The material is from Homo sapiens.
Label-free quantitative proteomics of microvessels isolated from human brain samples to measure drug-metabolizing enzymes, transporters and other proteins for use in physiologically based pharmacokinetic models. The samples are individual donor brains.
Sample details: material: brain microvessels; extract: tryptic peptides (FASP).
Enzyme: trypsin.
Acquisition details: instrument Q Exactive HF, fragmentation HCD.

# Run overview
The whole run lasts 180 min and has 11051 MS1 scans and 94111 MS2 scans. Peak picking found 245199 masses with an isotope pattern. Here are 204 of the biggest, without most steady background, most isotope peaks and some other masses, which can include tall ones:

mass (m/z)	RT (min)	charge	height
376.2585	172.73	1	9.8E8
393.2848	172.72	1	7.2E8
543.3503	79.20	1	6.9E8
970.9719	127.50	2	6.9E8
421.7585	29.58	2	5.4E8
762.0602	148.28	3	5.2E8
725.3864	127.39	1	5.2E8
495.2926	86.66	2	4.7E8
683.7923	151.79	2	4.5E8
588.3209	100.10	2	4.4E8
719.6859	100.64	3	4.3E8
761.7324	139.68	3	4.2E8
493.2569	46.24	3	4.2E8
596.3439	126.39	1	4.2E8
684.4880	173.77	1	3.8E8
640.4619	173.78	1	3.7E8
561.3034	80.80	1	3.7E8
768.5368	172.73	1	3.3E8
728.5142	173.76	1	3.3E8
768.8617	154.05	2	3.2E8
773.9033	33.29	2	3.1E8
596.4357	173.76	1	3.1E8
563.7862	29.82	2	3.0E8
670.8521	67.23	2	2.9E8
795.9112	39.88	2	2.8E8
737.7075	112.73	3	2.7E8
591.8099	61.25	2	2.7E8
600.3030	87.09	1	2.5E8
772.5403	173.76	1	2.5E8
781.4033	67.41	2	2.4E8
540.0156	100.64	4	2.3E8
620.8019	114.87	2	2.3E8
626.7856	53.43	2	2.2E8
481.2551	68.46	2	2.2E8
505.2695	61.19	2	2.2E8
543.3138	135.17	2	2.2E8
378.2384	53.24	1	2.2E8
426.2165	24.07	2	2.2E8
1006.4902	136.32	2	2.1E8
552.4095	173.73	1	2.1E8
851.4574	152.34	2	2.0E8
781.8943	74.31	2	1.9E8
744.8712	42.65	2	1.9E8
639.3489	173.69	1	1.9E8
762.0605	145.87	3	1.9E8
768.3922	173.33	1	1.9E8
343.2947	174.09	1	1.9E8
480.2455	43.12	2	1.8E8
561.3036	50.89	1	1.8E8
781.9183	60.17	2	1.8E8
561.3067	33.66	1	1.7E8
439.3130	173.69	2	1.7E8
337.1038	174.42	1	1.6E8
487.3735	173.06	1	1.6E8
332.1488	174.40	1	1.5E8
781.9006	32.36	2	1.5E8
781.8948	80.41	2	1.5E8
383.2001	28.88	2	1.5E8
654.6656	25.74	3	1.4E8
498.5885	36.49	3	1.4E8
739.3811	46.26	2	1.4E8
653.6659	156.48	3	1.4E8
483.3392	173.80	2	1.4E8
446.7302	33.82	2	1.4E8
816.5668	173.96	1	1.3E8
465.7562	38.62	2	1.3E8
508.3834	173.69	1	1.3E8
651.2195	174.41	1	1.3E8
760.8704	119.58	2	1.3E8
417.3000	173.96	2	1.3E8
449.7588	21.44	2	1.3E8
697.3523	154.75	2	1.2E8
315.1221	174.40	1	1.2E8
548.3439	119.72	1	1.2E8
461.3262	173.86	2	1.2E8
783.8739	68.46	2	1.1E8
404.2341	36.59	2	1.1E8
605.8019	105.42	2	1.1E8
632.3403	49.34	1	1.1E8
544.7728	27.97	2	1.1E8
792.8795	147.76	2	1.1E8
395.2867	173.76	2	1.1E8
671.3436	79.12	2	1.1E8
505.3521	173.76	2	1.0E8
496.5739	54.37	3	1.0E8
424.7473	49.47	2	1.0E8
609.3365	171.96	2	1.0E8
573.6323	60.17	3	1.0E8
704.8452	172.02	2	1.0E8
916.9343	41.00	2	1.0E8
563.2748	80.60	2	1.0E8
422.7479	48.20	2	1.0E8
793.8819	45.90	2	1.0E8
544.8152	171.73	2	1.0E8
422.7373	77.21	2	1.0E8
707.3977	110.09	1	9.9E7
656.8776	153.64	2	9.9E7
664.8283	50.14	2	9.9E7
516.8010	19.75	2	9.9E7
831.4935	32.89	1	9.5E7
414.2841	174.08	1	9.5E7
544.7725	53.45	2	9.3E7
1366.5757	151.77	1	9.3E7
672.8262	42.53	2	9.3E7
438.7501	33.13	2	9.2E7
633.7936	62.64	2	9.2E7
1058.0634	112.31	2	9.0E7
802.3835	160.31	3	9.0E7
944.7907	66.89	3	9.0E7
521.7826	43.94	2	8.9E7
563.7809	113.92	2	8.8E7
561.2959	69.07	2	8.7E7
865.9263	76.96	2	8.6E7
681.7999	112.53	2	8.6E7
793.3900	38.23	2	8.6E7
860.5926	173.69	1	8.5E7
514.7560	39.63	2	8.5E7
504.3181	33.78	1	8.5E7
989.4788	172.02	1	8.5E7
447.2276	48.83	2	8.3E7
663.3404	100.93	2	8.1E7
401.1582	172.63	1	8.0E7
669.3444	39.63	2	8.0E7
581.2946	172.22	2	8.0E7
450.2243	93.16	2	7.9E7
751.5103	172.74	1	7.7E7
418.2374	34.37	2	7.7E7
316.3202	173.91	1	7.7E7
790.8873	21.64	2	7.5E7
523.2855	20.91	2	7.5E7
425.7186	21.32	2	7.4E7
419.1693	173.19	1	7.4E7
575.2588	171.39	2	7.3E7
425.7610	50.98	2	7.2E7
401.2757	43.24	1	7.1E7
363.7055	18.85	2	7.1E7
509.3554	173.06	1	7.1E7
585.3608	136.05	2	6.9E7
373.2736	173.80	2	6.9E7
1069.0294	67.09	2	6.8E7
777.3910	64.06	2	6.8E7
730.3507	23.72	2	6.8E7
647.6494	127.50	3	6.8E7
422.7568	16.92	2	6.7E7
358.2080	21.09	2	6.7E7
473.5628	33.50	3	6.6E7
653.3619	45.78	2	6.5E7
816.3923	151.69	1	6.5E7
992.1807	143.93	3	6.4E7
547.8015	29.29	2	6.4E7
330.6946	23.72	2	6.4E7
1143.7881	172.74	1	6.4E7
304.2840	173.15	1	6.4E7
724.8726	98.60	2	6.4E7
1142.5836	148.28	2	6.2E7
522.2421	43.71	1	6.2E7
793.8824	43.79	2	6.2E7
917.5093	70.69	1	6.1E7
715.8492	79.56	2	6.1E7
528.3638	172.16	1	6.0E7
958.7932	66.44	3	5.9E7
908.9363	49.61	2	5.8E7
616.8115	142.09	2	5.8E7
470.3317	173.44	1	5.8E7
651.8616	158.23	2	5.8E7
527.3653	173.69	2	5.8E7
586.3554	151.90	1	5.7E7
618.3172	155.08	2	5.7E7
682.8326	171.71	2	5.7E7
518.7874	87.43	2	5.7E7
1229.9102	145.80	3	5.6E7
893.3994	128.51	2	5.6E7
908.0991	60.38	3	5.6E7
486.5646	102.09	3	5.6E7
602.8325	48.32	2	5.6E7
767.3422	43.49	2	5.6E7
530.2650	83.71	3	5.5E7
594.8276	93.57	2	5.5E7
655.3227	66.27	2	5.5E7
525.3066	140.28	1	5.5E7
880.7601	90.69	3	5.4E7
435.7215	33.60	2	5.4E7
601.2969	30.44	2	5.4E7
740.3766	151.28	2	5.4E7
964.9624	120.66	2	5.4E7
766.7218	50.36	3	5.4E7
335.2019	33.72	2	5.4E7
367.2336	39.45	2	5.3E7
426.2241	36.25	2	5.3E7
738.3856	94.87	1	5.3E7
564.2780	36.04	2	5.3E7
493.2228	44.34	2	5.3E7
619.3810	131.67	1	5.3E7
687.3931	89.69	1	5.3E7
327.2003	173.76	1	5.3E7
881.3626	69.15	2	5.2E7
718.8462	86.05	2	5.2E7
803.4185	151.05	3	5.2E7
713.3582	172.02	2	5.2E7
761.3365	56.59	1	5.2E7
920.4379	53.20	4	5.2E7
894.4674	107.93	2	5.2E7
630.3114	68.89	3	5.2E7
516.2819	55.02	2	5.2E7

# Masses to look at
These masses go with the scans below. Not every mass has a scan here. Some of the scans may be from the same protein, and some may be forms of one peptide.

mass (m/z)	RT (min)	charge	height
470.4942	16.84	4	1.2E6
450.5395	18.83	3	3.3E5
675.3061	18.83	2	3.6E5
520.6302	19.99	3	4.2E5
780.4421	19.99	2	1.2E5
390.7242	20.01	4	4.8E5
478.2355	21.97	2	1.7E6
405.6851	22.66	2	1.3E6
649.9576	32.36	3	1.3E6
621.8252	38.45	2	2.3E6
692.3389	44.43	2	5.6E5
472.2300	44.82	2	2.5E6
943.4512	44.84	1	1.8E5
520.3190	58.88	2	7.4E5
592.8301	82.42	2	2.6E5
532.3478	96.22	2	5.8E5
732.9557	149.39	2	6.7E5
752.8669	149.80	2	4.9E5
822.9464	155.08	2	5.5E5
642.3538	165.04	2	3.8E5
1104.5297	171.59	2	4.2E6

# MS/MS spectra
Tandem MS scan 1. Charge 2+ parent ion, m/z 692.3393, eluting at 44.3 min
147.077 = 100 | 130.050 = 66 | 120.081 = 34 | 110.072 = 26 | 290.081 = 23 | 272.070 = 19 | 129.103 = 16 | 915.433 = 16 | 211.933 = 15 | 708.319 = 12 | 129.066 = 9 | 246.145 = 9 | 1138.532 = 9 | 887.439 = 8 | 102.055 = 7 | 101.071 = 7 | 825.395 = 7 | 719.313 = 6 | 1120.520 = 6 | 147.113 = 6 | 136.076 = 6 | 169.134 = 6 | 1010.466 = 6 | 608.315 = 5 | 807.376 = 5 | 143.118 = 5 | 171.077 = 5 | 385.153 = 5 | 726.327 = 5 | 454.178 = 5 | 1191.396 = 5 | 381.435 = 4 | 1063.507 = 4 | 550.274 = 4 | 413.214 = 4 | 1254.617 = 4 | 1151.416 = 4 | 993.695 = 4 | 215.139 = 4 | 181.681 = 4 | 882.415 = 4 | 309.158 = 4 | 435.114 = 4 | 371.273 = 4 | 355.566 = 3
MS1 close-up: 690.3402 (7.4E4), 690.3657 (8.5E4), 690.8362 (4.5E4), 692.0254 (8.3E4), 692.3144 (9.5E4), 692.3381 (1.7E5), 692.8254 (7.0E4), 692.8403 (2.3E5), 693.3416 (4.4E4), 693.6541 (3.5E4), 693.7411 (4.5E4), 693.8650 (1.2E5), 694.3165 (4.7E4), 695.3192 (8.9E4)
Annotation: 101.07: Q immonium | 102.06: a_1+ | 110.07: H immonium | 129.07: y_1-H2O+ | 130.05: y_1-NH3+ | 147.08: y_1+ | 246.15: y_2+ | 272.07: b_2-H2O+ | 290.08: b_2+ | 385.15: b_3-H2O+ | 708.32: b_6-H2O+ | 726.33: b_6+ | 807.38: b_7-H2O+ | 825.40: b_7+ | 882.42: b_8+ | 1010.47: b_9+ | 1063.51: b_10-H2O+ | 1120.52: b_11-H2O+ | 1138.53: b_11+ | 1254.62: y_12+
Candidate: EC[Carbamidomethyl]ISVHVGQAGVQ [0.99]
Source protein: Tubulin alpha-4A chain (TUBA4A, P68366) (or a close relative)

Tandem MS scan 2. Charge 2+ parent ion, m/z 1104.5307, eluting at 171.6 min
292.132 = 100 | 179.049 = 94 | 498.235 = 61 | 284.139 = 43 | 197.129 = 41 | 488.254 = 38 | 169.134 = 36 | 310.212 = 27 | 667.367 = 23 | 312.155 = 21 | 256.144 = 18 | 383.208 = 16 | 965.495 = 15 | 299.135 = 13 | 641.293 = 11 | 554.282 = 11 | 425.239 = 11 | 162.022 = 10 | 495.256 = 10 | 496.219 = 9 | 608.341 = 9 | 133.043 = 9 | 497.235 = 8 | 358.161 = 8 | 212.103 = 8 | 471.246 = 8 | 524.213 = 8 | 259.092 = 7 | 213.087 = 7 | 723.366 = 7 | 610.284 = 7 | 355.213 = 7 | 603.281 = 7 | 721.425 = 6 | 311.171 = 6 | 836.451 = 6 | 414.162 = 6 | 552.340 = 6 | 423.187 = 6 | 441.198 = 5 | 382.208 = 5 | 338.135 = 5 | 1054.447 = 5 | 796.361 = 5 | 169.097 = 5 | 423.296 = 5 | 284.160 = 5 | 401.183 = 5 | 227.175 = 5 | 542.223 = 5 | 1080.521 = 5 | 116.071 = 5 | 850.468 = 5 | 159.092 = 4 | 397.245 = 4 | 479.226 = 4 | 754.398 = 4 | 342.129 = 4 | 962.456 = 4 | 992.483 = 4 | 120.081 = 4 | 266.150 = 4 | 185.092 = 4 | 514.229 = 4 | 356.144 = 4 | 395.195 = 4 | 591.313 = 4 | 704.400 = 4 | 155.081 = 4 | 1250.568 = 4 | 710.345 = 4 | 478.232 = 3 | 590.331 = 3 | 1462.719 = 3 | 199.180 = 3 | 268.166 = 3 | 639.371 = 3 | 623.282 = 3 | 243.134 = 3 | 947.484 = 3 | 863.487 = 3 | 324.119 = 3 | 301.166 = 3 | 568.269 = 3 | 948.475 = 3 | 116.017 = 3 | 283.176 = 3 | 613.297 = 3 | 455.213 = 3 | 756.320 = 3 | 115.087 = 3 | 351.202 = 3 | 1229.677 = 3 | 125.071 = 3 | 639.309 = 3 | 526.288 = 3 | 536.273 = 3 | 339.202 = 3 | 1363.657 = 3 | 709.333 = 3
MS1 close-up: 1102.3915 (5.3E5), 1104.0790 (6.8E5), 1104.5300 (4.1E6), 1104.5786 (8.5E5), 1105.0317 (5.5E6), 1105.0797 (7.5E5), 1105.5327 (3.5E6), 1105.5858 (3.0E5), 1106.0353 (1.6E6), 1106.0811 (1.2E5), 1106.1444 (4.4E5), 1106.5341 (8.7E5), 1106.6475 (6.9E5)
Annotation: 133.04: C(cam) immonium | 159.09: W immonium | 179.05: y_1+ | 259.09: b_2+ | 266.15: internal SPV-H2O | 284.16: internal SPV | 292.13: y_2+ | 299.14: internal PNS | 310.21: internal PVL | 312.16: internal VDP | 324.12: internal EDP-H2O | 338.14: b_3-H2O+ | 342.13: internal EDP | 356.14: b_3+ | 358.16: internal LED | 383.21: internal PWV | 397.25: internal SPVL | 401.18: internal WVD | 414.16: internal DPNS | 423.30: internal PVLL | 425.24: internal DPVL | 441.20: internal EDPV | 455.21: internal LEDP | 471.25: internal LLED | 488.25: y_4+ | 495.26: internal PNSPV | 498.24: internal PWVD | 514.23: a_4+ | 524.21: b_4-H2O+ | 542.22: b_4+ | 552.34: internal PVLLE | 603.28: y_5+ | 608.34: internal PNSPVL | 613.30: a_5+ | 623.28: b_5-H2O+ | 641.29: b_5+ | 667.37: internal PVLLED | 709.33: internal PWVDPN | 756.32: b_6+ | 1054.45: b_9+ | 1250.57: b_11+ | 1363.66: b_12+
Candidate: EEPWVDPNSPVLLEDPVLC[Carbamidomethyl] [0.99]
Source protein: Aldo-keto reductase family 1 member C1 (AKR1C1, Q04828) (or a close relative)

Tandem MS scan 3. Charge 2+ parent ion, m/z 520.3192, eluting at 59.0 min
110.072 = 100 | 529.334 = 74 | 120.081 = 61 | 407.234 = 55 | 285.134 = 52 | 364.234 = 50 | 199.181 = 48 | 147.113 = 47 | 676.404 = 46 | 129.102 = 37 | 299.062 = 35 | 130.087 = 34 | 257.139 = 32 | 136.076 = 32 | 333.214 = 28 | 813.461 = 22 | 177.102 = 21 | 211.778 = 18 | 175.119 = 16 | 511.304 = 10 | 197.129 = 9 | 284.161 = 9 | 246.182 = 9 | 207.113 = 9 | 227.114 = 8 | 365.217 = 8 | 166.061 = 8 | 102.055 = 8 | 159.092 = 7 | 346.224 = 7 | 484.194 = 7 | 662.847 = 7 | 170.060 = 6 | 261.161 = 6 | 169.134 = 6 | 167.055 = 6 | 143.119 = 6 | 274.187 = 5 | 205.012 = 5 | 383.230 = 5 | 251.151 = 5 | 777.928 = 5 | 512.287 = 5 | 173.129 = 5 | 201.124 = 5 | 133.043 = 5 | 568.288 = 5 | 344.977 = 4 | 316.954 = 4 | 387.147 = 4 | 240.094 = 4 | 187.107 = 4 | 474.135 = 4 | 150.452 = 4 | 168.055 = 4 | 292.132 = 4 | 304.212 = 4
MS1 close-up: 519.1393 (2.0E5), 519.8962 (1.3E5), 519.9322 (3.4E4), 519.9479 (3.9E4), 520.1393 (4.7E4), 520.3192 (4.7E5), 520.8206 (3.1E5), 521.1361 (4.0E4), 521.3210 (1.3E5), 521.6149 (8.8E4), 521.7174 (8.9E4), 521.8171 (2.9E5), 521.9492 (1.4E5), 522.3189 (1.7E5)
Annotation: 110.07: H immonium | 120.08: F immonium | 129.10: y_1-H2O+ | 130.09: y_1-NH3+ | 147.11: y_1+ | 169.13: internal PV-CO | 187.11: internal VS | 197.13: internal PV | 199.18: a_2+ | 246.18: y_2+ | 251.15: internal IH | 257.14: internal HF-CO | 284.16: internal PVS | 285.13: internal HF | 333.21: y_3+ | 346.22: b_3-H2O+ | 364.23: b_3+ | 383.23: internal PVSV | 407.23: y_7++ | 511.30: b_4+ | 529.33: y_5+ | 676.40: y_6+ | 813.46: y_7+
Candidate: LIHFPVSVK [0.99]
Source protein: Aldo-keto reductase family 1 member C1 (AKR1C1, Q04828) (or a close relative)

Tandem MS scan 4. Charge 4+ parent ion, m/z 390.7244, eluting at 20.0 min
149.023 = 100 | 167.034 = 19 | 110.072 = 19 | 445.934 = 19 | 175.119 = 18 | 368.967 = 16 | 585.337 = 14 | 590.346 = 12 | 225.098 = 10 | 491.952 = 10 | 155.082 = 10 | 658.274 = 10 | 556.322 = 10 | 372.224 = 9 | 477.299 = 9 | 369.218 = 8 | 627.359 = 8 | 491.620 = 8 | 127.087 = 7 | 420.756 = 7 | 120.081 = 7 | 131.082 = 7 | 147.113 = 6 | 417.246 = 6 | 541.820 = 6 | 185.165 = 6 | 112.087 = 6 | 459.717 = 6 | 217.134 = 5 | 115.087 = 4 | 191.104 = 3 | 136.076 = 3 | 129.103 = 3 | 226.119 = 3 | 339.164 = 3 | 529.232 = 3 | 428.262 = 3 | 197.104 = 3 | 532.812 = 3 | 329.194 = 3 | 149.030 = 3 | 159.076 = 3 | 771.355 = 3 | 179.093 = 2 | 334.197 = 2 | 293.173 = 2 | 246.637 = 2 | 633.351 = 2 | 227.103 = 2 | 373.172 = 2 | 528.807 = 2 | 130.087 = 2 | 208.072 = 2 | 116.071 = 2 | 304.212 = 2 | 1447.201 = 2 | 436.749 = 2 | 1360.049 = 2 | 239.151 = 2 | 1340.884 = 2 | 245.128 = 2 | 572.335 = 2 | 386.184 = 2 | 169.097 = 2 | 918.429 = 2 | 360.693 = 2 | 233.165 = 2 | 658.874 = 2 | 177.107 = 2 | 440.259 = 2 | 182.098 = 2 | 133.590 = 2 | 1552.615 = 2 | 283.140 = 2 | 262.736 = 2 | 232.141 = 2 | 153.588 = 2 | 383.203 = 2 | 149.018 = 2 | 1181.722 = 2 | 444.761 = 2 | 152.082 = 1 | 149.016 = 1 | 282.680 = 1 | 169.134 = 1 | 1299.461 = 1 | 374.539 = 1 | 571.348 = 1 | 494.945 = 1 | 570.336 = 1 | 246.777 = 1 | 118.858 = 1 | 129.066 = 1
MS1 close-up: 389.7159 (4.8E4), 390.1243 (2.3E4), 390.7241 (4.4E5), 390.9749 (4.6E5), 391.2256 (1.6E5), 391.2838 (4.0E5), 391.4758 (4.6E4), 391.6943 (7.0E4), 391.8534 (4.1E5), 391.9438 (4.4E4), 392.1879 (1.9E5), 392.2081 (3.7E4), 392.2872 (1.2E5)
Annotation: 110.07: H immonium | 112.09: R-NH3 immonium | 175.12: y_1+ | 182.10: b_3-H2O++ | 191.10: b_3++ | 197.10: a_2+ | 225.10: b_2+ | 293.17: y_5++ | 360.69: b_6++ | 368.97: y_12++++ | 369.22: y_12++++ M+1 | 383.20: internal RPE | 417.25: y_3+ | 420.76: y_7++ | 445.93: y_11+++ | 477.30: y_8++ | 491.62: y_12+++ | 491.95: y_12+++ M+1 | 532.81: y_9-H2O++ | 541.82: y_9++ | 585.34: y_5+ | 590.35: y_10++
Candidate: SHRPELVRPALER [0.99]
Source protein: Aldo-keto reductase family 1 member C1 (AKR1C1, Q04828) (or a close relative)

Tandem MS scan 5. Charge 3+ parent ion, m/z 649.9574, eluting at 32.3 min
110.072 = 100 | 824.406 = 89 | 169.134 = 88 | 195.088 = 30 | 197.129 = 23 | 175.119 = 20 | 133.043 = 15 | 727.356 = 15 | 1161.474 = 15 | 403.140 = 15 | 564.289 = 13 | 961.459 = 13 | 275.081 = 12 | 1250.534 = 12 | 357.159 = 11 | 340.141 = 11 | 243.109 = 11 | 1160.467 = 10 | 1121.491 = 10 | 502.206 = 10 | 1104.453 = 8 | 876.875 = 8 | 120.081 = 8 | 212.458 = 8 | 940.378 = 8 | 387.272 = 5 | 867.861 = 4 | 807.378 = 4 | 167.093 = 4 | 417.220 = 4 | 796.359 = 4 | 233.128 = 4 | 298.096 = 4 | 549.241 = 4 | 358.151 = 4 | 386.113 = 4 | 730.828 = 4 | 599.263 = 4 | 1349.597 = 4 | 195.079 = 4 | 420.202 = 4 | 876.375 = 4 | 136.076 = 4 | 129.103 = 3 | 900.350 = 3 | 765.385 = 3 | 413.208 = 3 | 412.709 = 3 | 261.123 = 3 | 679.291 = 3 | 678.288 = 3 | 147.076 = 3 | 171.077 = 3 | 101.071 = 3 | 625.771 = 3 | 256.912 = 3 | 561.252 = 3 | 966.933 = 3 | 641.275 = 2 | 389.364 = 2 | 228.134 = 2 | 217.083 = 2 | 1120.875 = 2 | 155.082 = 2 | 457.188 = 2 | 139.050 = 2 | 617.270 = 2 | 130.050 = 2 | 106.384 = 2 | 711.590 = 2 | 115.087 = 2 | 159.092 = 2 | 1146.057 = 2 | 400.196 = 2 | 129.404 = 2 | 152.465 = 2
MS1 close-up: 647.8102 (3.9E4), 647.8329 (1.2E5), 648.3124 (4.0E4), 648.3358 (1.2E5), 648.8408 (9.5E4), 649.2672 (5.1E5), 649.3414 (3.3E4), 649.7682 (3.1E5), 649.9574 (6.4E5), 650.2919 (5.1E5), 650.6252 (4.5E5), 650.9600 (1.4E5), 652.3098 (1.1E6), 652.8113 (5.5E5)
Annotation: 101.07: Q immonium | 110.07: H immonium | 120.08: F immonium | 133.04: C(cam) immonium | 136.08: Y immonium | 169.13: a_2+ | 175.12: y_1+ | 197.13: b_2+ | 228.13: internal QV | 233.13: internal PY-CO | 243.11: internal NQ | 261.12: internal PY | 275.08: internal C[Carbamidomethyl]N | 298.10: internal C[Carbamidomethyl]H | 357.16: b_3+ | 400.20: y_3-NH3+ | 403.14: internal C[Carbamidomethyl]NQ | 412.71: y_6++ | 413.21: y_6++ M+1 | 417.22: y_3+ | 502.21: internal VC[Carbamidomethyl]NQ | 561.25: y_8++ | 564.29: y_4+ | 599.26: b_5+ | 625.77: y_9++ | 727.36: y_5+ | 730.83: y_11-NH3++ | 796.36: y_12++ | 807.38: y_6-NH3+ | 824.41: y_6+ | 867.86: y_13-NH3++ | 876.38: y_13++ | 961.46: y_7+ | 1121.49: y_8+ | 1250.53: y_9+ | 1349.60: y_10+
Candidate: PVC[Carbamidomethyl]NQVEC[Carbamidomethyl]HPYFNQR [0.99]
Source protein: Aldo-keto reductase family 1 member C1 (AKR1C1, Q04828) (or a close relative)

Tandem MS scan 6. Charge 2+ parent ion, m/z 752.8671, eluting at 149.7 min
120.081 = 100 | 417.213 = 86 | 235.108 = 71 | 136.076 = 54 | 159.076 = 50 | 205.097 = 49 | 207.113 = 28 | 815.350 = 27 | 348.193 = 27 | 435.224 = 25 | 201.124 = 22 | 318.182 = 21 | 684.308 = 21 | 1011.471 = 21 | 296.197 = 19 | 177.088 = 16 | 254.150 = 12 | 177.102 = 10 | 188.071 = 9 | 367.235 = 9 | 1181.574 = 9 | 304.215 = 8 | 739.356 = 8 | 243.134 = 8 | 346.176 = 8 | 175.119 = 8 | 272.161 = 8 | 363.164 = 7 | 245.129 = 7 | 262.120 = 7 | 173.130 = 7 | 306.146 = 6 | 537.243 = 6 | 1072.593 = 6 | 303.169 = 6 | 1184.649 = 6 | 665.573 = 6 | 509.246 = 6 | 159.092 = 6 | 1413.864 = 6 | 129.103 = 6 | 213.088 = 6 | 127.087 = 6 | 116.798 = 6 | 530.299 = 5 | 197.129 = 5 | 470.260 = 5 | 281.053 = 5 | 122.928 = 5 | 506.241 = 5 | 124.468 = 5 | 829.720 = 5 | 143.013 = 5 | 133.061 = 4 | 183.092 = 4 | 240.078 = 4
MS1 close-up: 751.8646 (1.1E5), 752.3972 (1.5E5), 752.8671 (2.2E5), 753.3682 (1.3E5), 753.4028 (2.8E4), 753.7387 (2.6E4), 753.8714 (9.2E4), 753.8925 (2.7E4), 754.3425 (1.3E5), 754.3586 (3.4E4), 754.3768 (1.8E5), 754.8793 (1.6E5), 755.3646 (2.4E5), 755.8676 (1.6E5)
Annotation: 120.08: F immonium | 159.08: y_2-H2O+ | 177.09: y_2+ | 262.12: internal GFG | 306.15: y_3-H2O+ | 318.18: internal LGF | 363.16: y_4-H2O+ | 367.24: internal PVLG | 506.24: b_9++ | 509.25: a_5+ | 537.24: b_5+ | 684.31: b_6+ | 815.35: b_7+ | 1011.47: b_9+ | 1181.57: b_11+
Candidate: LNDGHFMPVLGFGT [0.90]
Source protein: Aldo-keto reductase family 1 member C1 (AKR1C1, Q04828) (or a close relative)

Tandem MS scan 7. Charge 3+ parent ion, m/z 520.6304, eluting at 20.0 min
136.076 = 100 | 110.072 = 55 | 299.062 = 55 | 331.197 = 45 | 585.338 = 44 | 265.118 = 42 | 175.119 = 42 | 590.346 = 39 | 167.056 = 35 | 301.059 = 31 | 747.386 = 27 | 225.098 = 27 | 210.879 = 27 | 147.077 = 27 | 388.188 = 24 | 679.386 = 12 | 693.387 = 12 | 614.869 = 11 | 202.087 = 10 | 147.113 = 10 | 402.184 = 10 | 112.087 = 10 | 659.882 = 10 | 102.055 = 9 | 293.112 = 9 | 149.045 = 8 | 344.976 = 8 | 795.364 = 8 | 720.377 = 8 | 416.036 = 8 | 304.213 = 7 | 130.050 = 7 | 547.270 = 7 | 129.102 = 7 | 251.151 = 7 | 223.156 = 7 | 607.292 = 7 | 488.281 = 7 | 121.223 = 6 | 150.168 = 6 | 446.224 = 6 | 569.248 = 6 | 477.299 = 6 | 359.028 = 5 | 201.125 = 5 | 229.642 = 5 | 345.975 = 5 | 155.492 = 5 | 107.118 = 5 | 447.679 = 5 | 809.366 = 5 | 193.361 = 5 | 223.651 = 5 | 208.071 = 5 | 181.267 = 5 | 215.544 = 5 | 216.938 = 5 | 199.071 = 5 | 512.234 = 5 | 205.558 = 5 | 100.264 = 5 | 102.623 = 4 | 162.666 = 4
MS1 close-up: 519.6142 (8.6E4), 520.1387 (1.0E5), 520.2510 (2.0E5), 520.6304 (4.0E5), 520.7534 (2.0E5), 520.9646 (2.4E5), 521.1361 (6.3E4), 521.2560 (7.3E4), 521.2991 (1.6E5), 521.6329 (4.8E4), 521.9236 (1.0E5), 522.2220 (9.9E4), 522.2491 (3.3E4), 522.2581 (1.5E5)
The same neutral mass as scan 4, in a different charge state and at about the same time. The peaks in common include scan 4's b_2+, y_1+, y_5+, y_8++ and y_10++.
Annotation: 102.06: E immonium | 110.07: H immonium | 112.09: R-NH3 immonium | 175.12: y_1+ | 225.10: b_2+ | 477.30: y_8++ | 488.28: y_4+ | 585.34: y_5+ | 590.35: y_10++ | 607.29: b_5+ | 659.88: y_11-NH3++ | 693.39: b_12++ | 720.38: b_6+
Candidate: SHRPELVRPALER [0.99]
Source protein: Aldo-keto reductase family 1 member C1 (AKR1C1, Q04828) (or a close relative)

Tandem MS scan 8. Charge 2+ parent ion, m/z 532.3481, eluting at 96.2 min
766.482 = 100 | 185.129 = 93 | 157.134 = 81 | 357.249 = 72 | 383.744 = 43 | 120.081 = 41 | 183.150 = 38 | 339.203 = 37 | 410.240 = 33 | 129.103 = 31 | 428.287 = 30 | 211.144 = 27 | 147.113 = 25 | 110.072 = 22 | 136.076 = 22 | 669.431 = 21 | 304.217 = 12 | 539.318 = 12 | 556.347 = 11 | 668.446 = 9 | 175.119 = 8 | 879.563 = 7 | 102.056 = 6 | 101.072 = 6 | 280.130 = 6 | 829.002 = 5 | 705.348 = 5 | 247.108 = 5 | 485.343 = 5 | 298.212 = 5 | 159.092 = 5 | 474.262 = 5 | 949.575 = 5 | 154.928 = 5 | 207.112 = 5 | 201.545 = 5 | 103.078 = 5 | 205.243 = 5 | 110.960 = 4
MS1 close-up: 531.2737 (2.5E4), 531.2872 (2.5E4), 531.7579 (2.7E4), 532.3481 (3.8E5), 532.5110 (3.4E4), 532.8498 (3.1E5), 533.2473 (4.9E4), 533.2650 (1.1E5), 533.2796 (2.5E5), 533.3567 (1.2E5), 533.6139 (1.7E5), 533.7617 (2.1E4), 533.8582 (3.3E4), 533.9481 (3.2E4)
Annotation: 101.07: Q immonium | 129.10: y_1-H2O+ | 147.11: y_1+ | 157.13: a_2+ | 183.15: internal IP-CO | 185.13: b_2+ | 211.14: internal IP | 298.21: b_3+ | 339.20: internal PLQ | 357.25: y_3+ | 383.74: y_7++ | 410.24: internal PLQA | 428.29: y_4+ | 539.32: y_5-NH3+ | 556.35: y_5+ | 669.43: y_6+ | 766.48: y_7+ | 879.56: y_8+
Candidate: ALIPLQAPLK [0.99]
Source protein: Phospholipid transfer protein (PLTP, P55058)

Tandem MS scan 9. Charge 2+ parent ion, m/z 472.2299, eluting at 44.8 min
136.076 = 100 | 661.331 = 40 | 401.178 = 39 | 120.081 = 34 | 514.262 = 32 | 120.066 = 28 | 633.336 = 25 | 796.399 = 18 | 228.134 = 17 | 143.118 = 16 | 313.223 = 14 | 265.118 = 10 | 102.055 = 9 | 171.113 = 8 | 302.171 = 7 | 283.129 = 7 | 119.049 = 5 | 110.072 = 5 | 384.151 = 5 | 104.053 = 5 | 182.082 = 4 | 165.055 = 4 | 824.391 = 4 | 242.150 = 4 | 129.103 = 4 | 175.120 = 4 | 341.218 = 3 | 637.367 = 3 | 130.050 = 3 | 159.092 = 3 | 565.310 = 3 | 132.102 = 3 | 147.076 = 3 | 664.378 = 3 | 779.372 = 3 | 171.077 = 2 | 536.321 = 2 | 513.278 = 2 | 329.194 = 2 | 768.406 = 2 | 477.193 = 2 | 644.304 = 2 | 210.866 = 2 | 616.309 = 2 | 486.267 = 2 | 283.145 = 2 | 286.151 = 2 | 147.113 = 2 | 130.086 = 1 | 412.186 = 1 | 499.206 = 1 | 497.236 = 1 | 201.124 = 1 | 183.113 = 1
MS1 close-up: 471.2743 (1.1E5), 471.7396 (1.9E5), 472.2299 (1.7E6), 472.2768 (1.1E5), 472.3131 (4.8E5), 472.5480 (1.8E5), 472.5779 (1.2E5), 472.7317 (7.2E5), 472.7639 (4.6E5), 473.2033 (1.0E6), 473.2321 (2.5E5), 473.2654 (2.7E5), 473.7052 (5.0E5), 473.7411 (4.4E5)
Annotation: 102.06: y_1-H2O+ | 120.07: y_1+ | 120.08: F immonium | 136.08: Y immonium | 265.12: y_2-H2O+ | 283.13: y_2+ | 286.15: b_2+ | 384.15: b_3-NH3+ | 401.18: b_3+ | 412.19: y_3-H2O+ | 486.27: a_4+ | 497.24: b_4-NH3+ | 514.26: b_4+ | 633.34: a_5+ | 644.30: b_5-NH3+ | 661.33: b_5+ | 796.40: a_6+ | 824.39: b_6+
Candidate: REDIFYT [0.98]
Source protein: Aldo-keto reductase family 1 member C1 (AKR1C1, Q04828) (or a close relative)

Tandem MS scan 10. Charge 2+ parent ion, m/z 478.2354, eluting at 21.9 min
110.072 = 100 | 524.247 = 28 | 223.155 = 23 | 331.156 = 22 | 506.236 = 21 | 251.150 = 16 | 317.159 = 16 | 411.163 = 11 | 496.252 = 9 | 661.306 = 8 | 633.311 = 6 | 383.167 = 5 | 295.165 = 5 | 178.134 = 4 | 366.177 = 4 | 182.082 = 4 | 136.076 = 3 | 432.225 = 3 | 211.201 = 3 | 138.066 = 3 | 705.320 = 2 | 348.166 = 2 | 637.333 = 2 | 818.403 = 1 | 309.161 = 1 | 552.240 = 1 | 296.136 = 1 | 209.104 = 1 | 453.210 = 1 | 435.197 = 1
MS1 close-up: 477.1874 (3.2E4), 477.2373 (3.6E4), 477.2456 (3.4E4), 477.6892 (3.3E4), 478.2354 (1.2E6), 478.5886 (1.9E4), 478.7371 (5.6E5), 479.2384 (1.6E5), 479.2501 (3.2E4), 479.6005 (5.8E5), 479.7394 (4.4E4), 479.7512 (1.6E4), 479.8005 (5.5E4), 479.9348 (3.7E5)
Annotation: 110.07: H immonium | 136.08: Y immonium | 182.08: y_1+ | 209.10: internal AH | 223.16: a_2+ | 251.15: b_2+ | 295.17: y_2+ | 296.14: internal SAH | 331.16: b_6++ | 348.17: b_3-H2O+ | 366.18: b_3+ | 411.16: internal DSAH | 432.23: y_3+ | 435.20: b_4-H2O+ | 453.21: b_4+ | 496.25: a_5+ | 506.24: b_5-H2O+ | 524.25: b_5+ | 633.31: a_6+ | 661.31: b_6+ | 705.32: y_6+ | 818.40: y_7+
Candidate: HIDSAHLY [0.99]
Source protein: Aldo-keto reductase family 1 member C1 (AKR1C1, Q04828) (or a close relative)

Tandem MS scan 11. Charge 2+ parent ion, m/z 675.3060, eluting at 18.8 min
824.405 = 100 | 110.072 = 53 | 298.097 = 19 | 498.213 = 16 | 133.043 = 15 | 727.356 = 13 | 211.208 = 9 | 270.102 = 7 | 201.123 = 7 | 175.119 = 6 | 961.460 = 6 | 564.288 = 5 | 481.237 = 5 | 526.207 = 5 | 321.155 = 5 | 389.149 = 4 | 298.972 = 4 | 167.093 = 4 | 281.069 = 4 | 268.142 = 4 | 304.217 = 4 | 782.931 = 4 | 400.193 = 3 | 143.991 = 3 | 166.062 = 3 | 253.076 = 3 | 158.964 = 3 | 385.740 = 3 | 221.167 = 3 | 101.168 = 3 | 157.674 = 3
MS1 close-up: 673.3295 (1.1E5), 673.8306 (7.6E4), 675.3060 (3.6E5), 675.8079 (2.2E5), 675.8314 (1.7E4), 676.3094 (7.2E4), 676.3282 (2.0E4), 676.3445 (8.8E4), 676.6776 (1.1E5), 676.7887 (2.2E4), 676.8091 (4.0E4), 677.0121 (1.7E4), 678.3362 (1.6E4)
Compared with scan 5, this peptide measures about 598.25 Da lighter. Recurring here: that scan's y_1+, y_4+, y_5+, y_6+ and y_7+.
Annotation: 110.07: H immonium | 133.04: C(cam) immonium | 175.12: y_1+ | 201.12: a_2+ | 270.10: internal C[Carbamidomethyl]H-CO | 298.10: internal C[Carbamidomethyl]H | 389.15: b_3+ | 400.19: y_3-NH3+ | 481.24: y_7++ | 498.21: a_4+ | 526.21: b_4+ | 564.29: y_4+ | 727.36: y_5+ | 824.41: y_6+ | 961.46: y_7+
Candidate: VEC[Carbamidomethyl]HPYFNQR [0.99]
Source protein: Aldo-keto reductase family 1 member C1 (AKR1C1, Q04828) (or a close relative)

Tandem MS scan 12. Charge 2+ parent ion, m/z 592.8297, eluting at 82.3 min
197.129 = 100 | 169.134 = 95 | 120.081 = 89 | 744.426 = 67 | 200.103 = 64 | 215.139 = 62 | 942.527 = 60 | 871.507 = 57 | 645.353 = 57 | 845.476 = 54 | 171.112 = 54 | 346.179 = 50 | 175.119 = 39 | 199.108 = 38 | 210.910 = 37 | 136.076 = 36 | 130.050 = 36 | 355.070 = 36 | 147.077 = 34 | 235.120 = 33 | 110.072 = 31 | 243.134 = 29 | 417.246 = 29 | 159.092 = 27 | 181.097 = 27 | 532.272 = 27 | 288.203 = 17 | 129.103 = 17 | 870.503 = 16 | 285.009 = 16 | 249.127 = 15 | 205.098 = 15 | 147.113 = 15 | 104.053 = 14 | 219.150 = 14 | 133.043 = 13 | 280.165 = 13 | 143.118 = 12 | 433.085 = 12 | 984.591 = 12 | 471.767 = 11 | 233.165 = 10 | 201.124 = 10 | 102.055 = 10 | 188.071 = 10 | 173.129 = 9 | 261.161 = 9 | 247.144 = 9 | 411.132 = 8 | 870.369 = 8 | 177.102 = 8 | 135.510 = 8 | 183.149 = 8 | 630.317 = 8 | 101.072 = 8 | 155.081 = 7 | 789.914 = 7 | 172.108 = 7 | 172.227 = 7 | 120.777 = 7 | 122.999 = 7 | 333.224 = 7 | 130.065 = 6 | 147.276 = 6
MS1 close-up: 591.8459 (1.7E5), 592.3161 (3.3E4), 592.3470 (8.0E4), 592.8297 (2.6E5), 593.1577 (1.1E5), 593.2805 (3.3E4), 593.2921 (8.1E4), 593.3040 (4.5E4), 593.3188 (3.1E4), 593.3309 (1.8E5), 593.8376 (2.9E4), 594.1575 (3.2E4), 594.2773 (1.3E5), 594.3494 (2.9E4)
Annotation: 102.06: E immonium | 175.12: y_1+ | 215.14: a_2+ | 243.13: b_2+ | 288.20: y_2+ | 417.25: y_3+ | 471.77: y_8++ | 532.27: y_4+ | 645.35: y_5+ | 744.43: y_6+ | 845.48: y_7+ | 942.53: y_8+
Candidate: LEPTVIDEIR [0.99]
Source protein: Tubulin alpha-4A chain (TUBA4A, P68366)

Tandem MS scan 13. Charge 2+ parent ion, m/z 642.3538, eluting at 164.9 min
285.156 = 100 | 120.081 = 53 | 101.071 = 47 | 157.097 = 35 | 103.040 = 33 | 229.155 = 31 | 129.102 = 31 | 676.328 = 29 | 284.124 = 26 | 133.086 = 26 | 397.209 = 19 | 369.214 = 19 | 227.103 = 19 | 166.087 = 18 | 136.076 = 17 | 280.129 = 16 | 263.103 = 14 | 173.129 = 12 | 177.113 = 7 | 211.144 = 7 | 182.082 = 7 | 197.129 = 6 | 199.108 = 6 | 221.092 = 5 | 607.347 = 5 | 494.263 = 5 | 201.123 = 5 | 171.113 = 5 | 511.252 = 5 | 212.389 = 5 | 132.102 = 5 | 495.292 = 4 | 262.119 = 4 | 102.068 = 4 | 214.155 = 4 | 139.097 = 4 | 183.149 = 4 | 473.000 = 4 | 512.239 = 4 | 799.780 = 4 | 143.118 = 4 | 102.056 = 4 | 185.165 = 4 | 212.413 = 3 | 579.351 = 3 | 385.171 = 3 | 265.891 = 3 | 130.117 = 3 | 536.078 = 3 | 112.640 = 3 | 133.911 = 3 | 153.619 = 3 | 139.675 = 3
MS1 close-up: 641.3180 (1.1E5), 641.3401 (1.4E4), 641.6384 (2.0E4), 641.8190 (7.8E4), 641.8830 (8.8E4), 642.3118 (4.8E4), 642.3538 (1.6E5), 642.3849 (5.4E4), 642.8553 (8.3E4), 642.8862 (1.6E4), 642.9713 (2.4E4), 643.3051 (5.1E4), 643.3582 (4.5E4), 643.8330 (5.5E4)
Annotation: 101.07: Q immonium | 102.06: E immonium | 120.08: F immonium | 129.10: a_2+ | 143.12: internal GI-CO | 157.10: b_2+ | 166.09: y_1+ | 171.11: internal GI | 183.15: internal IP-CO | 199.11: internal PE-CO | 211.14: internal IP | 227.10: internal PE | 262.12: y_2-H2O+ | 263.10: y_2-NH3+ | 280.13: y_2+ | 284.12: internal PEG | 285.16: b_3+ | 397.21: internal LPEG | 494.26: internal PLPEG | 495.29: b_5+ | 511.25: internal PEGIN | 607.35: internal PLPEGI | 676.33: y_6+
Candidate: GVQIPLPEGINF [0.99]
Source protein: Phospholipid transfer protein (PLTP, P55058)

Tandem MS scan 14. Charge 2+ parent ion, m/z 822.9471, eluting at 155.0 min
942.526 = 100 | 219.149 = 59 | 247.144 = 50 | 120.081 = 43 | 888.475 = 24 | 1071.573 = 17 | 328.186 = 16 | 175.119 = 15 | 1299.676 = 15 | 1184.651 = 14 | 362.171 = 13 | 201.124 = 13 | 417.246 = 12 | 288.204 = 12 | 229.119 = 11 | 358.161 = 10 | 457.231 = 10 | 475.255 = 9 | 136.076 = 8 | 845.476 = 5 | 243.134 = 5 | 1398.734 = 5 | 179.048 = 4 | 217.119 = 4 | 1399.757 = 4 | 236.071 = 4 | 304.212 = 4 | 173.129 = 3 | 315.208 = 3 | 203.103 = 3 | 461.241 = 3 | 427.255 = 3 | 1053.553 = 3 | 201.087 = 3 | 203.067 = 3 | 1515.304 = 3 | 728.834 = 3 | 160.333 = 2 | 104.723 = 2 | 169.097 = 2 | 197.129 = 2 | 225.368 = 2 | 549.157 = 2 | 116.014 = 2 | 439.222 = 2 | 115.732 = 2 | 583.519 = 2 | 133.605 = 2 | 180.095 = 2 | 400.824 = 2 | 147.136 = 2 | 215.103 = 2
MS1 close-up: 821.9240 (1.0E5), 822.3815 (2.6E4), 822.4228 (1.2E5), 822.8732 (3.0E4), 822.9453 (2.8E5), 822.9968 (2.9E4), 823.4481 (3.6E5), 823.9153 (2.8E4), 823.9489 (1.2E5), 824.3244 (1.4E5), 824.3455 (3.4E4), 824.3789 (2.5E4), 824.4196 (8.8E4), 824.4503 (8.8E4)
Against scan 12, the neutral mass is about 460.23 Da heavier. Recurring here: scan 12's y_1+, y_2+, y_3+, y_7+ and y_8+.
Annotation: 120.08: F immonium | 173.13: internal TV-CO | 175.12: y_1+ | 201.12: internal TV | 215.10: internal VD | 219.15: a_2+ | 229.12: internal DL | 243.13: internal LE | 247.14: b_2+ | 288.20: y_2+ | 328.19: internal VDL | 358.16: internal DLE | 362.17: internal FVD | 417.25: y_3+ | 457.23: internal VDLE | 461.24: b_4+ | 475.26: internal FVDL | 845.48: y_7+ | 942.53: y_8+ | 1053.55: y_9-H2O+ | 1071.57: y_9+ | 1184.65: y_10+ | 1299.68: y_11+ | 1398.73: y_12+
Candidate: VFVDLEPTVIDEIR [0.99]
Source protein: Tubulin alpha-4A chain (TUBA4A, P68366)

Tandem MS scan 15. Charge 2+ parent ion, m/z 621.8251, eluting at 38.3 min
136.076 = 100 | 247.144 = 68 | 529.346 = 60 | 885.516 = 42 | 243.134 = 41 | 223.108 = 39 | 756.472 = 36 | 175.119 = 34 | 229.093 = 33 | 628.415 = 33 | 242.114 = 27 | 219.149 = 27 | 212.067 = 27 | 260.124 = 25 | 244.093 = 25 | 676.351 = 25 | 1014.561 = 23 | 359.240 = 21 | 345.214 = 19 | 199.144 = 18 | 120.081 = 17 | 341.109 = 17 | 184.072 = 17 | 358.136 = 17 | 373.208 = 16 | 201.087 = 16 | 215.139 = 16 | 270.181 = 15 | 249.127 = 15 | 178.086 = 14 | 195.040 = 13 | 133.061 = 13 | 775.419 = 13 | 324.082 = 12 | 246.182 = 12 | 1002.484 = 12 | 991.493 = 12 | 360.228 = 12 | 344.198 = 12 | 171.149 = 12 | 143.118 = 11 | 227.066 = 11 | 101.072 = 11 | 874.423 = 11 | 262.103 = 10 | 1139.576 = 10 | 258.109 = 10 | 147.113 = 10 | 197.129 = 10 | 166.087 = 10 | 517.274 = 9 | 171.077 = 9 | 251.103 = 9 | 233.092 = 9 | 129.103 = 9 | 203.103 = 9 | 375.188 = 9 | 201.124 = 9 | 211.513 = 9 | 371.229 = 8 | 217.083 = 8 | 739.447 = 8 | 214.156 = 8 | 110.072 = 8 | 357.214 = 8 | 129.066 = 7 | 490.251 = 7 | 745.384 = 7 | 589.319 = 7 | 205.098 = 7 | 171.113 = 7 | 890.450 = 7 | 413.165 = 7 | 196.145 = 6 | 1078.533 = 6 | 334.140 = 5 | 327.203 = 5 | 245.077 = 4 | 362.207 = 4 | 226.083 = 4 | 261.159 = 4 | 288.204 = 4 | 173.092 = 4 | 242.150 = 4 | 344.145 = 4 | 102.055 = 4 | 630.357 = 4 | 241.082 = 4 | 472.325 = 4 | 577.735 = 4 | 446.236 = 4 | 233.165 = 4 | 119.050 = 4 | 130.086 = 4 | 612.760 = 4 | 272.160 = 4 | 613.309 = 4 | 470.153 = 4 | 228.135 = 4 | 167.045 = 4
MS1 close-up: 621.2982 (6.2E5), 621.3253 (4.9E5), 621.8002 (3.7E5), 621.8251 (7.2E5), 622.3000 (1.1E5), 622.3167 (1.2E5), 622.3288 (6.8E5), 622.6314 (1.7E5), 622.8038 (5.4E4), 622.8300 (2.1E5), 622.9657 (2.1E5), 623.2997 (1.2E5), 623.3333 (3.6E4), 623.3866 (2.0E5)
Annotation: 101.07: Q immonium | 102.06: E immonium | 175.12: y_1+ | 212.07: b_2-NH3+ | 229.09: b_2+ | 242.15: internal GLA | 270.18: internal VGL | 288.20: y_2+ | 341.11: b_3-NH3+ | 358.14: b_3+ | 359.24: y_3+ | 470.15: b_4-NH3+ | 472.33: y_4+ | 529.35: y_5+ | 613.31: precursor-NH3++ | 628.42: y_6+ | 739.45: y_7-NH3+ | 756.47: y_7+ | 885.52: y_8+ | 1014.56: y_9+
Candidate: NNEEQVGLAIR [0.99]
Source protein: Aldo-keto reductase family 1 member C1 (AKR1C1, Q04828) (or a close relative)

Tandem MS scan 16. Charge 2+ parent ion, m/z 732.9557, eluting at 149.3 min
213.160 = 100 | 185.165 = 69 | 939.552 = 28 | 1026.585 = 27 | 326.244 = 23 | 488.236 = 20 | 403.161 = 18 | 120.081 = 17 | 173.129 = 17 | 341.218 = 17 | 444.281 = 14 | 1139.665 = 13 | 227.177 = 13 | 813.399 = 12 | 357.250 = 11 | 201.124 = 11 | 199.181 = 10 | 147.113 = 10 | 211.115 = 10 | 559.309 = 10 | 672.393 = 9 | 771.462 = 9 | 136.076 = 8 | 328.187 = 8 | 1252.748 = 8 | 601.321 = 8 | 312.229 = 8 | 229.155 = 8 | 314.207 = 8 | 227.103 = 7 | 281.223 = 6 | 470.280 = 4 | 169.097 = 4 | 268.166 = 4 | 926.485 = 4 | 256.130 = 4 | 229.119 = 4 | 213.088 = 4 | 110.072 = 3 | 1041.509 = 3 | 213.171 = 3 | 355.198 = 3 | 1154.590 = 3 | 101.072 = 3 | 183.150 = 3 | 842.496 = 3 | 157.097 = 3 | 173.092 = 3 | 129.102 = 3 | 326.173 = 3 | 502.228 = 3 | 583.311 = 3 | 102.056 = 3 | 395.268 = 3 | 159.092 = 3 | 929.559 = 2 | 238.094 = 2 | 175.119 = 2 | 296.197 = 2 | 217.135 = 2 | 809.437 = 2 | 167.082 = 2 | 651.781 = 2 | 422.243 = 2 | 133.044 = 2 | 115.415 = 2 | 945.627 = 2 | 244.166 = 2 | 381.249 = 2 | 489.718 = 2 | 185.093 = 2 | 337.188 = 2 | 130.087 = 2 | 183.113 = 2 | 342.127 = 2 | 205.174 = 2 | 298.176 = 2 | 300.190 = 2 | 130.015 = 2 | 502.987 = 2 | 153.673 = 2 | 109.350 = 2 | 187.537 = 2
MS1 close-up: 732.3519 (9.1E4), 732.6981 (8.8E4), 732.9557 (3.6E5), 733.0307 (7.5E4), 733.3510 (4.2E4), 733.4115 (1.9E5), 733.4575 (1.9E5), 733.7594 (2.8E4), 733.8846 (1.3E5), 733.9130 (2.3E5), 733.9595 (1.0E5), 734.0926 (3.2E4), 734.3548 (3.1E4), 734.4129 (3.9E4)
Annotation: 129.10: y_1-H2O+ | 130.09: y_1-NH3+ | 147.11: y_1+ | 157.10: internal SP-CO | 167.08: internal SP-H2O | 169.10: internal PA | 173.13: internal LS-CO | 183.11: internal LS-H2O | 185.09: internal SP | 185.17: a_2+ | 199.18: internal LL-CO | 201.12: internal LS | 213.16: b_2+ | 227.18: internal LL | 229.12: internal ID | 256.13: internal SPA | 268.17: internal PAV | 296.20: internal LLS-H2O | 298.18: internal LSP | 314.21: internal LLS | 326.24: b_3+ | 328.19: internal VID | 355.20: internal SPAV | 357.25: y_3+ | 381.25: internal PAVI | 444.28: y_4+ | 470.28: y_9++ | 559.31: y_5+ | 583.31: internal PAVIDS | 672.39: y_6+ | 771.46: y_7+ | 842.50: y_8+ | 939.55: y_9+ | 1026.59: y_10+ | 1139.67: y_11+ | 1252.75: y_12+
Candidate: IVLLSPAVIDSPLK [0.99]
Source protein: Phospholipid transfer protein (PLTP, P55058)

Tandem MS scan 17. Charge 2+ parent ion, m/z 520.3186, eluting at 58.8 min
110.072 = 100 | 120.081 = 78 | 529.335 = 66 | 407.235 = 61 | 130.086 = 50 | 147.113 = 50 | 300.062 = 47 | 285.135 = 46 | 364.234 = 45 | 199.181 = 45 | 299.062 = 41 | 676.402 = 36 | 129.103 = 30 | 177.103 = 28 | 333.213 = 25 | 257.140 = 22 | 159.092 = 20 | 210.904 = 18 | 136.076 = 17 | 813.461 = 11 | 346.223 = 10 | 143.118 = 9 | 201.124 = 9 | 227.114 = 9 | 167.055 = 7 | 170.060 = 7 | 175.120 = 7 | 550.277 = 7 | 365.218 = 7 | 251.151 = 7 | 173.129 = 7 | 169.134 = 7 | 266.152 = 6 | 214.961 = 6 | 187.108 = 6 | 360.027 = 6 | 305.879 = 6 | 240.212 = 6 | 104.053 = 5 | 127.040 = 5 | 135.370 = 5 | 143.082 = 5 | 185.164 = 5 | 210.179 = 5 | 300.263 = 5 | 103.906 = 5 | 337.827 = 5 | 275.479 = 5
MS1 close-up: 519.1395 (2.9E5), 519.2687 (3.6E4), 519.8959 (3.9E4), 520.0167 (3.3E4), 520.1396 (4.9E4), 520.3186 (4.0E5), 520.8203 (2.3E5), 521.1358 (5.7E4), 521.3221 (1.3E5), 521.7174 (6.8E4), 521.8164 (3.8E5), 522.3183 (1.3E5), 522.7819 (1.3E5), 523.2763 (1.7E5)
Same precursor as scan 3 and at about the same time. Recurring here: that scan's b_3+, y_1+, y_3+, y_5+, y_6+, y_7+ and y_7++.
Annotation: 110.07: H immonium | 120.08: F immonium | 129.10: y_1-H2O+ | 130.09: y_1-NH3+ | 147.11: y_1+ | 187.11: internal VS | 199.18: a_2+ | 251.15: internal IH | 257.14: internal HF-CO | 285.14: internal HF | 333.21: y_3+ | 346.22: b_3-H2O+ | 364.23: b_3+ | 407.24: y_7++ | 529.34: y_5+ | 676.40: y_6+ | 813.46: y_7+
Candidate: LIHFPVSVK [0.99]
Source protein: Aldo-keto reductase family 1 member C1 (AKR1C1, Q04828) (or a close relative)

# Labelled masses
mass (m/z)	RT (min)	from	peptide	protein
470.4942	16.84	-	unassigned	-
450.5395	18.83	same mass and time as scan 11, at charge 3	VEC[Carbamidomethyl]HPYFNQR	AKR1C1 (or a close relative)
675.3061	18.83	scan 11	VEC[Carbamidomethyl]HPYFNQR	AKR1C1 (or a close relative)
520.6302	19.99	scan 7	SHRPELVRPALER	AKR1C1 (or a close relative)
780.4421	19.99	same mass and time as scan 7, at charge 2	SHRPELVRPALER	AKR1C1 (or a close relative)
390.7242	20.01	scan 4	SHRPELVRPALER	AKR1C1 (or a close relative)
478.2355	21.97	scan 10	HIDSAHLY	AKR1C1 (or a close relative)
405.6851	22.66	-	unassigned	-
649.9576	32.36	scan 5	PVC[Carbamidomethyl]NQVEC[Carbamidomethyl]HPYFNQR	AKR1C1 (or a close relative)
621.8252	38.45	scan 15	NNEEQVGLAIR	AKR1C1 (or a close relative)
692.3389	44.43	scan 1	EC[Carbamidomethyl]ISVHVGQAGVQ	TUBA4A (or a close relative)
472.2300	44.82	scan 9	REDIFYT	AKR1C1 (or a close relative)
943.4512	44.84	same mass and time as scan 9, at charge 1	REDIFYT	AKR1C1 (or a close relative)
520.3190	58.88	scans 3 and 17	LIHFPVSVK	AKR1C1 (or a close relative)
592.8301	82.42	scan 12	LEPTVIDEIR	TUBA4A
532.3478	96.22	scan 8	ALIPLQAPLK	PLTP
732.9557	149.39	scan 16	IVLLSPAVIDSPLK	PLTP
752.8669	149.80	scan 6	LNDGHFMPVLGFGT	AKR1C1 (or a close relative)
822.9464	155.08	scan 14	VFVDLEPTVIDEIR	TUBA4A
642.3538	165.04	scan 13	GVQIPLPEGINF	PLTP
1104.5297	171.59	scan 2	EEPWVDPNSPVLLEDPVLC[Carbamidomethyl]	AKR1C1 (or a close relative)

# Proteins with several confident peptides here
- Scans 1, 12 and 14: 3 peptides of Tubulin alpha-4A chain (TUBA4A, P68366). These scans cover residues 3-15 and 66-79 of its 448 residues. 1 of the peptides could also come from a close relative.
- Scans 2, 3, 4, 5, 6, 7, 9, 10, 11, 15 and 17: 9 peptides of Aldo-keto reductase family 1 member C1 (AKR1C1, Q04828). These scans cover residues 10-23, 48-66, 76-82, 89-101, 115-123, 186-200 and 224-242 of its 323 residues. Each could also come from a close relative.
- Scans 8, 13 and 16: 3 peptides of Phospholipid transfer protein (PLTP, P55058). These scans cover residues 311-324, 406-415 and 433-444 of its 493 residues.